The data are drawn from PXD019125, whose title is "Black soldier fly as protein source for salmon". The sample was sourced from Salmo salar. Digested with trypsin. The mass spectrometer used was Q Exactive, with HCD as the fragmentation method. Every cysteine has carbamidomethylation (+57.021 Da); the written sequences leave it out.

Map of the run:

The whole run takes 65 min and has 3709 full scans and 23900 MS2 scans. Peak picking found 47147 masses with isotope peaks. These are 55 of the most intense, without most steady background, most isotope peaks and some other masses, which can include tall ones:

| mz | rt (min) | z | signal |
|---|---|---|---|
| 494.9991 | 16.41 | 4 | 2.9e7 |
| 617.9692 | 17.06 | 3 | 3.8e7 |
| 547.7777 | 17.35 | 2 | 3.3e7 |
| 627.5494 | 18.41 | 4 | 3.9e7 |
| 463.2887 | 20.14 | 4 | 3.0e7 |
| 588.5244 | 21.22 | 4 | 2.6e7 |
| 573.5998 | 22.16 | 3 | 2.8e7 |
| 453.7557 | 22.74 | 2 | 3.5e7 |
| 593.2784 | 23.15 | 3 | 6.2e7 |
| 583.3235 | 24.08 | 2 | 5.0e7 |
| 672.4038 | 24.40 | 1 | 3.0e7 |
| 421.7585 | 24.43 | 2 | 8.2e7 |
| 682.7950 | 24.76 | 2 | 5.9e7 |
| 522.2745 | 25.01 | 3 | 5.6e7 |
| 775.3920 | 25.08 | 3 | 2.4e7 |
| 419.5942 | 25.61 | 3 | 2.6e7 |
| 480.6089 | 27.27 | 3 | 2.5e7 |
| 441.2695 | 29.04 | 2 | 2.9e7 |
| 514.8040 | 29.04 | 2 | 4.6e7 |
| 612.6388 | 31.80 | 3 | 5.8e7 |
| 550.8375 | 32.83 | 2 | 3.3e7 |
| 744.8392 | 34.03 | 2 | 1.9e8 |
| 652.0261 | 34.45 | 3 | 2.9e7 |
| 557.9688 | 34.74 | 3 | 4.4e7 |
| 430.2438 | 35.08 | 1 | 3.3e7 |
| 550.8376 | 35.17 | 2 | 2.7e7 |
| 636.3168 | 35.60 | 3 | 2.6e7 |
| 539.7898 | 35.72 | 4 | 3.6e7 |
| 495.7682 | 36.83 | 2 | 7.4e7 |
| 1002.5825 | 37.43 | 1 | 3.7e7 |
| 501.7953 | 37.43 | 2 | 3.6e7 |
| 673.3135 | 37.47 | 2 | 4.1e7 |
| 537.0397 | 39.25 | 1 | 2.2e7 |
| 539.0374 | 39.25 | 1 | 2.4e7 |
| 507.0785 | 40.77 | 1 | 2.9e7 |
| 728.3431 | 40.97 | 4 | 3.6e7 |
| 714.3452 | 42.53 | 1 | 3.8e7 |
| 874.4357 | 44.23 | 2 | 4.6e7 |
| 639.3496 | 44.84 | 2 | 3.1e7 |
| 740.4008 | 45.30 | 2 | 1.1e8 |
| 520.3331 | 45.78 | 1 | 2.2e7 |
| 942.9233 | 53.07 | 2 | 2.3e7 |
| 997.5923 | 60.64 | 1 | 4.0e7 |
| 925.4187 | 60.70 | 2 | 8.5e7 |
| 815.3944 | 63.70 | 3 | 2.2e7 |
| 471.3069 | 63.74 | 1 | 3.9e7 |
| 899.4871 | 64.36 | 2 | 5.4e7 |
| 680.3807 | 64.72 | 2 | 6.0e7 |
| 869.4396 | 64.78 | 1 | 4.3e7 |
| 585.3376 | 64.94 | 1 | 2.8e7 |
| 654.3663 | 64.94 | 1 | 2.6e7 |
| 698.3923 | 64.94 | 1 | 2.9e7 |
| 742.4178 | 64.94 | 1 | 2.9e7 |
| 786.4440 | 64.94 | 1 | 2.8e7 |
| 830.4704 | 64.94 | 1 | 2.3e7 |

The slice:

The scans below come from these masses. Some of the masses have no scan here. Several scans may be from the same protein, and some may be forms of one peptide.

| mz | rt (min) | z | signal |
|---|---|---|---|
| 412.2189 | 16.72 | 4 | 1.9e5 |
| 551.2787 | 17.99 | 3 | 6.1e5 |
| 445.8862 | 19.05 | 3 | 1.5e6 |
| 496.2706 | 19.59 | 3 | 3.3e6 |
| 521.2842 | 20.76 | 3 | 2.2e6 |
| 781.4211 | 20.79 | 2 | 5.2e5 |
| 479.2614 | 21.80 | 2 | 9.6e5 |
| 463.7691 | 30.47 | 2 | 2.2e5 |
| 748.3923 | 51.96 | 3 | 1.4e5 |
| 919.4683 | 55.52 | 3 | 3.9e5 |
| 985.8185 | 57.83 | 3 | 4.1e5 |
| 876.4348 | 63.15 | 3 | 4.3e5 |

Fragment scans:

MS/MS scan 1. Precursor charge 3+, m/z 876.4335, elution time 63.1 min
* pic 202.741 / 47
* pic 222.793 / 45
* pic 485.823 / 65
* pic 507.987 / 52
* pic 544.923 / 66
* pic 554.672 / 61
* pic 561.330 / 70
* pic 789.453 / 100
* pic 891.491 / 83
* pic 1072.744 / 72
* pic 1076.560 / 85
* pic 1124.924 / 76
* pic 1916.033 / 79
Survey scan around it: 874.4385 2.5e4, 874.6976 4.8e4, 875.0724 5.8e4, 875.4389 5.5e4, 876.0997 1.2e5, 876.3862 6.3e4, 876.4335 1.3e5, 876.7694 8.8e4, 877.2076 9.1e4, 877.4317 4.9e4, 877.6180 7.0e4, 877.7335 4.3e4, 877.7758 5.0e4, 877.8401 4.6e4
Assignments:
* 561.330 = y5
* 789.453 = y7
* 1076.560 = y10
Best candidate: LEPFSPLCIYGICGETVETALTR isolated at M+1
Est. probability: 60%
From: Serine protease FAM111A isoform X2 (LOC106591898, A0ABM3EAC0), if the peptide is right

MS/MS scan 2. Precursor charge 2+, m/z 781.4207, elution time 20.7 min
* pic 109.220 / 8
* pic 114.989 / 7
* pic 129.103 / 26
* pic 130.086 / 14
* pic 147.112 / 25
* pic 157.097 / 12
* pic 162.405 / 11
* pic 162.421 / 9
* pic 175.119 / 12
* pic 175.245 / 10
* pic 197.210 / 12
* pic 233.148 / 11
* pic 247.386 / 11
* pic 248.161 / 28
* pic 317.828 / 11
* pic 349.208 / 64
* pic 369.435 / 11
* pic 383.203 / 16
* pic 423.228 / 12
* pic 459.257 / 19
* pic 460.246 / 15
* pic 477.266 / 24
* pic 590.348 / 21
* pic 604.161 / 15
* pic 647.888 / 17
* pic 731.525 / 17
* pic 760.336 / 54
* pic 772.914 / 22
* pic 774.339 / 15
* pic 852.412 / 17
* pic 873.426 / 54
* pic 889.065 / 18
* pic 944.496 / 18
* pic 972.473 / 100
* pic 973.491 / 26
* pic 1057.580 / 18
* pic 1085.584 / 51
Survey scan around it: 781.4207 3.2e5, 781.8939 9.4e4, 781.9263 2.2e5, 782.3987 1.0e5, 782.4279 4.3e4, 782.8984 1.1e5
Assignments:
* 147.112 = y1
* 248.161 = y2
* 349.208 = y3
* 477.266 = y4
* 590.348 = y5
* 760.336 = b6
* 873.426 = b7
* 1085.584 = b9
* 129.103 = y1-H2O
* 130.086 = y1-NH3
* 459.257 = y4-H2O
* 460.246 = y4-NH3
* 1057.580 = a9
* 772.914 = precursor-NH3++
Best candidate: TMQRQDLVIQTTK
Est. probability: 99%
From: Serine protease FAM111A isoform X2 (LOC106591898, A0ABM3EAC0)

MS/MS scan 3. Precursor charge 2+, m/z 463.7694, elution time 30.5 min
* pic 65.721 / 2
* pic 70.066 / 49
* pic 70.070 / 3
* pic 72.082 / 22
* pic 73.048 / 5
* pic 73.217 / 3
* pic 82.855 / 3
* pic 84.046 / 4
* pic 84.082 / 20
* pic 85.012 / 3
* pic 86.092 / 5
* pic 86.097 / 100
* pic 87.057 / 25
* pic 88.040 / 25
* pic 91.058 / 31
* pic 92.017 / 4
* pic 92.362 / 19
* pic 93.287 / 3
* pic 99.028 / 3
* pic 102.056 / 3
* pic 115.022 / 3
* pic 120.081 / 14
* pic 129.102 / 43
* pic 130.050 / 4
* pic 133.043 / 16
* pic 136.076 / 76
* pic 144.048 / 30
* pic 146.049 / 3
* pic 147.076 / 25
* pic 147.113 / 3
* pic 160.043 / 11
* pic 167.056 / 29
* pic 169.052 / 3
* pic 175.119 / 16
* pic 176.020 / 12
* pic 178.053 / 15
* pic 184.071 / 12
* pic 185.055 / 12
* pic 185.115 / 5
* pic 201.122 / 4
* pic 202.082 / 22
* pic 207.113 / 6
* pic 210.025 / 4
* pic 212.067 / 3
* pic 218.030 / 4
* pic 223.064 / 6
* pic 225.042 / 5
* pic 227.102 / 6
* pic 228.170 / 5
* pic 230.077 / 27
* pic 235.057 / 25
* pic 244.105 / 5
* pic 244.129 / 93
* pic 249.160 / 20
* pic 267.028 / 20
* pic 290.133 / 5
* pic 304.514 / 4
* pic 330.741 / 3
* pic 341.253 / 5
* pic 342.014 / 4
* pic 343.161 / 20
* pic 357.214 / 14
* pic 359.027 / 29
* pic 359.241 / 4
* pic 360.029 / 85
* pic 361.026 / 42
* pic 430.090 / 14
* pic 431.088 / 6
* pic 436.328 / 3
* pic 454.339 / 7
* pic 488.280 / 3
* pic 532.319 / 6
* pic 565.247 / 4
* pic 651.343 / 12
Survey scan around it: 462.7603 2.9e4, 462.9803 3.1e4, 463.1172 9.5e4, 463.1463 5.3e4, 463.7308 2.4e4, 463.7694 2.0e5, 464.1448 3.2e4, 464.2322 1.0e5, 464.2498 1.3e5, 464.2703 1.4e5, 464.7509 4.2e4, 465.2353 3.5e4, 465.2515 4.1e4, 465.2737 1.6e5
Assignments:
* 147.076 = y1
* 244.129 = y2
* 357.214 = y3
* 230.077 = b2
* 343.161 = b3
* 130.050 = y1-NH3
* 227.102 = y2-NH3
* 212.067 = b2-H2O
* 87.057 = a1
* 202.082 = a2
* 341.253 = LVK internal
* 454.339 = LVKL internal
* 70.066 = imm. P
* 72.082 = imm. V
* 84.046 = imm. Q-NH3
* 84.082 = imm. K-NH3
* 86.097 = imm. L/I
* 88.040 = imm. D
Best candidate: NDLVKLPQ
Est. probability: 30%
From: Serine protease FAM111A isoform X2 (LOC106591898, A0ABM3EAC0), if the peptide is right

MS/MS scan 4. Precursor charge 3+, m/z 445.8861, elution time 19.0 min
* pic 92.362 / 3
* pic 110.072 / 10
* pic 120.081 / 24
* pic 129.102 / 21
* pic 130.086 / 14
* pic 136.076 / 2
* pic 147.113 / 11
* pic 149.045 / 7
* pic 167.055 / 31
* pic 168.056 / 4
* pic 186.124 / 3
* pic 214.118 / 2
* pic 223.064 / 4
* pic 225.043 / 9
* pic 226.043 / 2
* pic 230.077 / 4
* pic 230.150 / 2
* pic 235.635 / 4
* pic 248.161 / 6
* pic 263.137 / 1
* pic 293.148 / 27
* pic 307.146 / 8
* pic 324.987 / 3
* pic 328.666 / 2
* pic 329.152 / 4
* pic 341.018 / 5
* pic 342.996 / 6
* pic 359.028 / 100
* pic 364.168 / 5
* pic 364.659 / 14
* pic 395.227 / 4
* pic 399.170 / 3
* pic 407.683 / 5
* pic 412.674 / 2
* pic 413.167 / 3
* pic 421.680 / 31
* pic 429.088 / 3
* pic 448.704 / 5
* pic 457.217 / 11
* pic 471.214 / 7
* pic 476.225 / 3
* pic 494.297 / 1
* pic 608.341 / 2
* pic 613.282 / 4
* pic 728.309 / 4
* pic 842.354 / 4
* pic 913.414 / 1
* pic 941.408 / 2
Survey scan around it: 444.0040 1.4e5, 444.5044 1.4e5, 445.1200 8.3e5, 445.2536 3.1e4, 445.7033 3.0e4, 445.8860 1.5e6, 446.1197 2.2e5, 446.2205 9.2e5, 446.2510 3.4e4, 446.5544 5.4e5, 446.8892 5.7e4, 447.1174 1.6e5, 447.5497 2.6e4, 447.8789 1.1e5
Assignments:
* 147.113 = y1
* 248.161 = y2
* 395.227 = y3
* 494.297 = y4
* 608.341 = y5
* 476.225 = b4
* 613.282 = b5
* 307.146 = b5++
* 728.309 = b6
* 364.659 = b6++
* 842.354 = b7
* 421.680 = b7++
* 471.214 = b8++
* 129.102 = y1-H2O
* 130.086 = y1-NH3
* 230.150 = y2-H2O
* 412.674 = b7-H2O++
* 413.167 = b7-NH3++
* 110.072 = imm. H
* 120.081 = imm. F
Best candidate: DGRFHDNVFTK
Est. probability: 99%
From: Serine protease FAM111A isoform X2 (LOC106591898, A0ABM3EAC0)

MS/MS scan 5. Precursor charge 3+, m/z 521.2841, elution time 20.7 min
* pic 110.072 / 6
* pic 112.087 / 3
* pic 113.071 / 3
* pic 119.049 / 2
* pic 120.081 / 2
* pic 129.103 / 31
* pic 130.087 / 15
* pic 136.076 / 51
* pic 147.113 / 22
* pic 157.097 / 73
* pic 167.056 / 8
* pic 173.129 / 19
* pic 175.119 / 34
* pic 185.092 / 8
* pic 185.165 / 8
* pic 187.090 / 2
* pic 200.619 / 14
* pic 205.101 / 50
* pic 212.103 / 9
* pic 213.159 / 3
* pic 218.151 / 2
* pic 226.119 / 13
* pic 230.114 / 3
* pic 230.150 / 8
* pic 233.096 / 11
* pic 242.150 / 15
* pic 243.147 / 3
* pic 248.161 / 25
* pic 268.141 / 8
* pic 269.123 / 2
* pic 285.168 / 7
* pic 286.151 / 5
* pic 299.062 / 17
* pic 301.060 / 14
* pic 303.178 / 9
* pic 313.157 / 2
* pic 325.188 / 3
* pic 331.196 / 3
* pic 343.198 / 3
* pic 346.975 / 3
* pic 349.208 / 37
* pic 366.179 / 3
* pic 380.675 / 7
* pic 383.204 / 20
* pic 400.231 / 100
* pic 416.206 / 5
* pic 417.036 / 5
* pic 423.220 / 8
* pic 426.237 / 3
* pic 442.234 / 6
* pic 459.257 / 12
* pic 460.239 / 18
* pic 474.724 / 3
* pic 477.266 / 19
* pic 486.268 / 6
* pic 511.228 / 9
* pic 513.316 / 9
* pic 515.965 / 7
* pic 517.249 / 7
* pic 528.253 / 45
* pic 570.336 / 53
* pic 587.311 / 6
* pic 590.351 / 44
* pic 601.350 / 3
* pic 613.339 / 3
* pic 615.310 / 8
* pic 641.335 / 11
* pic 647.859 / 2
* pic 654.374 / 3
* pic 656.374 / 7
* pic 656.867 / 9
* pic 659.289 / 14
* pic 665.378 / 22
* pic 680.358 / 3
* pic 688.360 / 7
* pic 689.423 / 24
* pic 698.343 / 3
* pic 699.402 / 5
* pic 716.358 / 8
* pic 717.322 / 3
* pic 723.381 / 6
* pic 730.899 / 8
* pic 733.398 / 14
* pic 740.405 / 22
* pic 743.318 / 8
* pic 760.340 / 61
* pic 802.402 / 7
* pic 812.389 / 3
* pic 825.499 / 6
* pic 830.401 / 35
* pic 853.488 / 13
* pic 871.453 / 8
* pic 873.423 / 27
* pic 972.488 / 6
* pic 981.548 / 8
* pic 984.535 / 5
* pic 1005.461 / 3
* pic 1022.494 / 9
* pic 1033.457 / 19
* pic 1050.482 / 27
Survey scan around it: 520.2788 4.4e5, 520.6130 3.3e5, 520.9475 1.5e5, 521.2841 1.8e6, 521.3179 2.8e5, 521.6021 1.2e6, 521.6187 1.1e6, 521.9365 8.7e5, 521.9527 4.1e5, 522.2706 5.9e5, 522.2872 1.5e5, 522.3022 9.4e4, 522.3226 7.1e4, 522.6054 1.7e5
Same neutral mass as scan 2, in a different charge state and at about the same time. Recurring here: scan 2's b6, b7, y1, y2, y3, y4 and y5.
Assignments:
* 147.113 = y1
* 248.161 = y2
* 349.208 = y3
* 477.266 = y4
* 590.351 = y5
* 689.423 = y6
* 601.350 = y10++
* 665.378 = y11++
* 730.899 = y12++
* 233.096 = b2
* 517.249 = b4
* 760.340 = b6
* 380.675 = b6++
* 873.423 = b7
* 972.488 = b8
* 129.103 = y1-H2O
* 130.087 = y1-NH3
* 230.150 = y2-H2O
* 331.196 = y3-H2O
* 459.257 = y4-H2O
* 460.239 = y4-NH3
* 656.374 = y11-H2O++
* 656.867 = y11-NH3++
* 743.318 = b6-NH3
* 205.101 = a2
* 325.188 = IQT-H2O internal
* 343.198 = IQT internal
* 416.206 = MQR internal
* 528.253 = QRQD internal
* 112.087 = imm. R-NH3
Best candidate: TMQRQDLVIQTTK
Est. probability: 99%
From: Serine protease FAM111A isoform X2 (LOC106591898, A0ABM3EAC0)
Probably mixed in: LTRDETNYGIPQR, 3+, precursor 521.60. Ions: y1 175.119, y2 303.178, y3 400.231, b4 486.268, y4 513.316, y5 570.336, b5 615.310, b6 716.358, y6 733.398, b7 830.401, b9 1050.482

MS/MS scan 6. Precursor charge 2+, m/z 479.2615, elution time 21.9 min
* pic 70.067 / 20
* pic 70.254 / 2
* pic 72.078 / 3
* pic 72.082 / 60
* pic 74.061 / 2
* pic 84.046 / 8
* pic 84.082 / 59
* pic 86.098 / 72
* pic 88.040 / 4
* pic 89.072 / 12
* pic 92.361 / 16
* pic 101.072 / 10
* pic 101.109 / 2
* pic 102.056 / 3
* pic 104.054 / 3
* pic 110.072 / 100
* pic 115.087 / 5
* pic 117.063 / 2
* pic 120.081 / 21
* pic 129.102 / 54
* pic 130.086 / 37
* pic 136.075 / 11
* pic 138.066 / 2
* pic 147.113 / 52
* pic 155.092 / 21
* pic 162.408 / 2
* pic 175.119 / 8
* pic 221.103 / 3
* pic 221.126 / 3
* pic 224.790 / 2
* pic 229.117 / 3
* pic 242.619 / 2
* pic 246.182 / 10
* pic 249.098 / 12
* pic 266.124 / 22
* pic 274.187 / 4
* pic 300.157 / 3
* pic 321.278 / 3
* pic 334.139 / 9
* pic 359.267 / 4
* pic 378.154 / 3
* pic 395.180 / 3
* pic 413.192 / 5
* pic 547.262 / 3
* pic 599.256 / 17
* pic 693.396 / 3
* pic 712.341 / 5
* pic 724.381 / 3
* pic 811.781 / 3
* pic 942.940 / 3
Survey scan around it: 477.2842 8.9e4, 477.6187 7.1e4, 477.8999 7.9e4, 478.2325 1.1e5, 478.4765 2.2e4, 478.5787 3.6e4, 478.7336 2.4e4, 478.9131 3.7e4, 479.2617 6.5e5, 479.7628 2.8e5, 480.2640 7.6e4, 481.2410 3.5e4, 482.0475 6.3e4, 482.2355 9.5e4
Assignments:
* 147.113 = y1
* 246.182 = y2
* 359.267 = y3
* 266.124 = b2
* 413.192 = b3
* 242.619 = b4++
* 599.256 = b5
* 712.341 = b6
* 129.102 = y1-H2O
* 130.086 = y1-NH3
* 249.098 = b2-NH3
* 395.180 = b3-H2O
* 229.117 = DL internal
* 300.157 = ADL internal
* 334.139 = FAD internal
* 72.082 = imm. V
* 84.046 = imm. Q-NH3
* 84.082 = imm. K-NH3
* 86.098 = imm. L/I
* 88.040 = imm. D
* 101.072 = imm. Q
* 101.109 = imm. K
* 110.072 = imm. H
* 120.081 = imm. F
Best candidate: HQFADLVK
Est. probability: 90%
From: Serine protease FAM111A isoform X2 (LOC106591898, A0ABM3EAC0)

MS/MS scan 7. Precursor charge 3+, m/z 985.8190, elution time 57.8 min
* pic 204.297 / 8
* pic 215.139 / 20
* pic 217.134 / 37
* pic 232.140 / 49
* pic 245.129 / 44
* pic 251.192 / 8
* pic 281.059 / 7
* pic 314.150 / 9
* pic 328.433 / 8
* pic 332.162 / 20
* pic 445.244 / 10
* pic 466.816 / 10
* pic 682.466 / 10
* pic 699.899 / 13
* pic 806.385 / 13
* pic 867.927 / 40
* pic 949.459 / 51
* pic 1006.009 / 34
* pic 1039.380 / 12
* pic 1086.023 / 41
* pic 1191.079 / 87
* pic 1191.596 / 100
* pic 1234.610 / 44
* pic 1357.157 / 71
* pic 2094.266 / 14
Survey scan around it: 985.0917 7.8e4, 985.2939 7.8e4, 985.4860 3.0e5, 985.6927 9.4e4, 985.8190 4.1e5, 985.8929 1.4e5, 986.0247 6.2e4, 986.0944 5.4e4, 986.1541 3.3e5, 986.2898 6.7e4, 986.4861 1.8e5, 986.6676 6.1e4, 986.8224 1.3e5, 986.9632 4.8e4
Assignments:
* 232.140 = y2
* 445.244 = y8++
* 867.927 = y16++
* 949.459 = y17++
* 1006.009 = y18++
* 1086.023 = y19++
* 1191.079 = y21++
* 1234.610 = y22++
* 215.139 = a2
* 217.134 = PF-CO internal
* 245.129 = PF internal
* 314.150 = PFS-H2O internal
* 332.162 = PFS internal
Best candidate: LEPFSPLCIYGICGETVETALTRDGR isolated at M+1
Est. probability: 90%
From: Serine protease FAM111A isoform X2 (LOC106591898, A0ABM3EAC0)

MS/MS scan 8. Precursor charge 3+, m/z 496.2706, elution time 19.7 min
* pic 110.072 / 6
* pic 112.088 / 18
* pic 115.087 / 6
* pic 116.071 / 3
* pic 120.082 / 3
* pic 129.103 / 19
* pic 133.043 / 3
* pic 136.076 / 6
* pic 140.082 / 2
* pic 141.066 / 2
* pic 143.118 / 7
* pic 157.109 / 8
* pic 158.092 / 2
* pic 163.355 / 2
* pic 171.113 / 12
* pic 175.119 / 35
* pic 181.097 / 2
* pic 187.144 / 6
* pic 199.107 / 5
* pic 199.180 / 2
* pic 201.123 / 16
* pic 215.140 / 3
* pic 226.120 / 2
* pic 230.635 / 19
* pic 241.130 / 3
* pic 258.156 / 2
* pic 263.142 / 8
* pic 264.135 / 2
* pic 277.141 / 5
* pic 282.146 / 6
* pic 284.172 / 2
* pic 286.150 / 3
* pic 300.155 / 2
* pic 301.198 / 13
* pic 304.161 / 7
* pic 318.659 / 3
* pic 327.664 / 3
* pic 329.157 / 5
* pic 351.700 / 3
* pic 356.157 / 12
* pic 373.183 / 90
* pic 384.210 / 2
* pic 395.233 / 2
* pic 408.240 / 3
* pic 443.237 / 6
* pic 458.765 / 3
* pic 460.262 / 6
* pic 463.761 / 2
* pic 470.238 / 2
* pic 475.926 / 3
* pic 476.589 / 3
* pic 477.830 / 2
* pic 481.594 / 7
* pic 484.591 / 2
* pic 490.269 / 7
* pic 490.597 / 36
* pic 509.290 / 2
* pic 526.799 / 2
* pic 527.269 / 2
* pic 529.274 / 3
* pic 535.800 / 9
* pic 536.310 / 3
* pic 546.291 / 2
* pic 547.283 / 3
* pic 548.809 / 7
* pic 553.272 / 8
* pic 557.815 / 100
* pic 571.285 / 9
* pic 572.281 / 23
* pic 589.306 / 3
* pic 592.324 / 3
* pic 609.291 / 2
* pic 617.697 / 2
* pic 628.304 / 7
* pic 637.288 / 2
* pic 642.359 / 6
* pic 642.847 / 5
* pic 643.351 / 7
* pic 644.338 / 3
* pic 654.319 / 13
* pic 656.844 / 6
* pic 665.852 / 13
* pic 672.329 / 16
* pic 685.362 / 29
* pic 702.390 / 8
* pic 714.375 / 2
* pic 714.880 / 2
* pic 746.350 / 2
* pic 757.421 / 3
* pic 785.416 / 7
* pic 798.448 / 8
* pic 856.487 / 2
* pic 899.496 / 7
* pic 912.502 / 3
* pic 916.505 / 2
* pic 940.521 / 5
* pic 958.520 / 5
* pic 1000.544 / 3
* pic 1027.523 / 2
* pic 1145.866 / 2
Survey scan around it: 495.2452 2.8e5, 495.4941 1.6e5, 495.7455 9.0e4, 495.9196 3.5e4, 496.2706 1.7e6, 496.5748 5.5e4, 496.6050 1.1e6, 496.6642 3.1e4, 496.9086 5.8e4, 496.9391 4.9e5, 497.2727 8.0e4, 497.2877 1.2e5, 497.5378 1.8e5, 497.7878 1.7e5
Assignments:
* 175.119 = y1
* 304.161 = y2
* 460.262 = y3
* 230.635 = y3++
* 589.306 = y4
* 702.390 = y5
* 351.700 = y5++
* 408.240 = y6++
* 458.765 = y7++
* 509.290 = y8++
* 557.815 = y9++
* 665.852 = y11++
* 258.156 = b2
* 373.183 = b3
* 470.238 = b4
* 571.285 = b5
* 286.150 = b5++
* 672.329 = b6
* 785.416 = b7
* 592.324 = b10++
* 656.844 = b11++
* 157.109 = y1-H2O
* 158.092 = y1-NH3
* 443.237 = y3-NH3
* 572.281 = y4-NH3
* 685.362 = y5-NH3
* 798.448 = y6-NH3
* 899.496 = y7-NH3
* 1000.544 = y8-NH3
* 548.809 = y9-H2O++
* 241.130 = b2-NH3
* 356.157 = b3-NH3
* 553.272 = b5-H2O
* 277.141 = b5-H2O++
* 654.319 = b6-H2O
* 327.664 = b6-H2O++
* 384.210 = b7-H2O++
* 644.338 = a6
* 757.421 = a7
* 490.269 = precursor-H2O+++
* 490.597 = precursor-NH3+++
* 171.113 = PT-CO internal
* 181.097 = PT-H2O internal
* 187.144 = TI-CO internal
* 199.107 = PT internal
* 215.140 = TI internal
* 282.146 = PTT-H2O internal
* 300.155 = PTT internal
* 112.088 = imm. R-NH3
Best candidate: RTDPTTIIERER
Est. probability: 99%
From: Serine protease FAM111A isoform X2 (LOC106591898, A0ABM3EAC0)

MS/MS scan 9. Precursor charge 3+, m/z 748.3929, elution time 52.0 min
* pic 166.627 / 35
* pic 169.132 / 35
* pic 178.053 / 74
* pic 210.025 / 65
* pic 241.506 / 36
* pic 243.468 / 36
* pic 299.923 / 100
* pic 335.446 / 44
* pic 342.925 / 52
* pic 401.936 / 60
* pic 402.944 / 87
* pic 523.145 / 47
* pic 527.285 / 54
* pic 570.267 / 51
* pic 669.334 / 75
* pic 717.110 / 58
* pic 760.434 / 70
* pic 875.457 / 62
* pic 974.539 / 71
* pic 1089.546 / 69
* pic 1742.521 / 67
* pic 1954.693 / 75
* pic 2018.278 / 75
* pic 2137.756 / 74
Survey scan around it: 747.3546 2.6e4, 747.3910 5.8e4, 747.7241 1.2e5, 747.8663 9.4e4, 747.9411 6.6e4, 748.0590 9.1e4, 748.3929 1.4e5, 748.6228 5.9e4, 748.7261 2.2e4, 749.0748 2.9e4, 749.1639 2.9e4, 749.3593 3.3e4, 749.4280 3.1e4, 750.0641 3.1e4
Assignments:
* 760.434 = y7
* 875.457 = y8
* 974.539 = y9
* 1089.546 = y10
* 570.267 = b5
* 669.334 = b6
Best candidate: HVDFAVLELQDVDTSNGLLR isolated at M+2
Est. probability: 90%
From: Serine protease FAM111A isoform X2 (LOC106591898, A0ABM3EAC0)

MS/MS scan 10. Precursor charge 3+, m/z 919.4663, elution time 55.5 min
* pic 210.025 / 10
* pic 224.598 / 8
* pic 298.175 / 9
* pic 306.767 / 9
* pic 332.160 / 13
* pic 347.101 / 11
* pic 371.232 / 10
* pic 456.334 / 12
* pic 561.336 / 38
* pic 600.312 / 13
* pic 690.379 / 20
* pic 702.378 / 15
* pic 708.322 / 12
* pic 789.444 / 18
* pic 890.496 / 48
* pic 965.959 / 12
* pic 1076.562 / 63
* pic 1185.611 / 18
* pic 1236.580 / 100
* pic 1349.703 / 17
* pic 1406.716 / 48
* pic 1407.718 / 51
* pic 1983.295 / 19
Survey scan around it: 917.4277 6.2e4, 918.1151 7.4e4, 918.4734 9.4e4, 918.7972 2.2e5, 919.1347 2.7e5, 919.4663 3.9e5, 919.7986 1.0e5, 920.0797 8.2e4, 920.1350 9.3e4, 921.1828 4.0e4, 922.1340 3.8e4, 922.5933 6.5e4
Assignments:
* 561.336 = y5
* 690.379 = y6
* 789.444 = y7
* 890.496 = y8
* 1076.562 = y10
* 1236.580 = y11
* 1406.716 = y13
* 371.232 = b3
* 702.378 = b6
* 1185.611 = b10
* 298.175 = SPL internal
* 332.160 = PFS internal
* 347.101 = CGE internal
* 1407.718 = y13 iso1
Best candidate: KLEPFSPLCIYGICGETVETALTR isolated at M+2
Est. probability: 90%
From: Serine protease FAM111A isoform X2 (LOC106591898, A0ABM3EAC0)

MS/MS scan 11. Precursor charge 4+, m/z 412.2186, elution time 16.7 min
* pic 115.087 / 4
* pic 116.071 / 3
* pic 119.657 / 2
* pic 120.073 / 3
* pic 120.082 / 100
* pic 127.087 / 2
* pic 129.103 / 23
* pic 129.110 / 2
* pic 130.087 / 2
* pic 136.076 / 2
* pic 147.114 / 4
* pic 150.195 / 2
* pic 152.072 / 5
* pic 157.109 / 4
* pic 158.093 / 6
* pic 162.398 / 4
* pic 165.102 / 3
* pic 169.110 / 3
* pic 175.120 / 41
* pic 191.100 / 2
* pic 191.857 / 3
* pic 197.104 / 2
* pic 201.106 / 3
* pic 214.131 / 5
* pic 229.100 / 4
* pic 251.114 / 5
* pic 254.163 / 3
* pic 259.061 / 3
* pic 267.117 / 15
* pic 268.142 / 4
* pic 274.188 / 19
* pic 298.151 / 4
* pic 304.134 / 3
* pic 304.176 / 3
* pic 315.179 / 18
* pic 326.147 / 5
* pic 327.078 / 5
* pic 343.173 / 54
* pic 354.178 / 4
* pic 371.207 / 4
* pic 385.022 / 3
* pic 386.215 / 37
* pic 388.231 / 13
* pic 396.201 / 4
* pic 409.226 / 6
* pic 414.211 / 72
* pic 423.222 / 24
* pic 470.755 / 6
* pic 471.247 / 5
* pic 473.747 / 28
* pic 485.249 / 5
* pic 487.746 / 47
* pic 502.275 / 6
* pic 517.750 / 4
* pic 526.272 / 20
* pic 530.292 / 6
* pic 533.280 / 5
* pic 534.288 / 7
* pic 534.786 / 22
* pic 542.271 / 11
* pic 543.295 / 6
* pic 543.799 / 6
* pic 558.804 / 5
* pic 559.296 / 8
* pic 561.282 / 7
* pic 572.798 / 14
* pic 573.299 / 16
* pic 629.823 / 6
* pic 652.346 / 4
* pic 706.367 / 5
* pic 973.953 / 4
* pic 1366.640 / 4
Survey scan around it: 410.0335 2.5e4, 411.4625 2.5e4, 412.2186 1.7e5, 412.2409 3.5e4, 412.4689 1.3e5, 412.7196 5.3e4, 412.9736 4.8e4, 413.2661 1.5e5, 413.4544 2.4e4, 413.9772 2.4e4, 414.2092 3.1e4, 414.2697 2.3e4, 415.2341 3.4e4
Assignments:
* 175.120 = y1
* 274.188 = y2
* 388.231 = y3
* 502.275 = y4
* 559.296 = y5
* 543.295 = y9++
* 652.346 = y11++
* 214.131 = b2
* 343.173 = b3
* 414.211 = b4
* 561.282 = b5
* 423.222 = b7++
* 487.746 = b8++
* 572.798 = b10++
* 629.823 = b11++
* 157.109 = y1-H2O
* 158.093 = y1-NH3
* 371.207 = y3-NH3
* 485.249 = y4-NH3
* 542.271 = y5-NH3
* 470.755 = y8-NH3++
* 534.288 = y9-H2O++
* 534.786 = y9-NH3++
* 197.104 = b2-NH3
* 326.147 = b3-NH3
* 396.201 = b4-H2O
* 315.179 = a3
* 386.215 = a4
* 120.082 = imm. F
* 543.799 = y9++ iso1
* 573.299 = b10++ iso1
Best candidate: RGEAFQREIGNNVR
Est. probability: 99%
From: Serine protease FAM111A isoform X2 (LOC106591898, A0ABM3EAC0)

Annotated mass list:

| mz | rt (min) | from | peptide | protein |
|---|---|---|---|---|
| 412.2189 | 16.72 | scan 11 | RGEAFQREIGNNVR | Serine protease FAM111A isoform X2 (A0ABM3EAC0) |
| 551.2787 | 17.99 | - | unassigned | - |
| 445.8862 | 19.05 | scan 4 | DGRFHDNVFTK | Serine protease FAM111A isoform X2 (A0ABM3EAC0) |
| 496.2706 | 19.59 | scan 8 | RTDPTTIIERER | Serine protease FAM111A isoform X2 (A0ABM3EAC0) |
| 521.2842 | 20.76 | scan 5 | TMQRQDLVIQTTK | Serine protease FAM111A isoform X2 (A0ABM3EAC0) |
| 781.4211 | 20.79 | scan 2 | TMQRQDLVIQTTK | Serine protease FAM111A isoform X2 (A0ABM3EAC0) |
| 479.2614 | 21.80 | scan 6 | HQFADLVK | Serine protease FAM111A isoform X2 (A0ABM3EAC0) |
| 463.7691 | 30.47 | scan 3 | NDLVKLPQ (only a guess) | Serine protease FAM111A isoform X2 (A0ABM3EAC0), if the peptide is right |
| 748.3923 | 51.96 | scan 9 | HVDFAVLELQDVDTSNGLLR isolated at M+2 | Serine protease FAM111A isoform X2 (A0ABM3EAC0) |
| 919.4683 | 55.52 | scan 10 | KLEPFSPLCIYGICGETVETALTR isolated at M+2 | Serine protease FAM111A isoform X2 (A0ABM3EAC0) |
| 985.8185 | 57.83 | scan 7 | LEPFSPLCIYGICGETVETALTRDGR isolated at M+1 | Serine protease FAM111A isoform X2 (A0ABM3EAC0) |
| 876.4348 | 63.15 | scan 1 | LEPFSPLCIYGICGETVETALTR isolated at M+1 (uncertain) | Serine protease FAM111A isoform X2 (A0ABM3EAC0), if the peptide is right |

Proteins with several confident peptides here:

- Scans 2, 4, 5, 6, 7, 8, 9, 10 and 11: 8 peptides of Serine protease FAM111A isoform X2 (LOC106591898, A0ABM3EAC0). These scans cover residues 92-104, 173-207, 305-312, 440-459 and 482-507 of its 693 residues. Scans 1 and 3 may belong here too.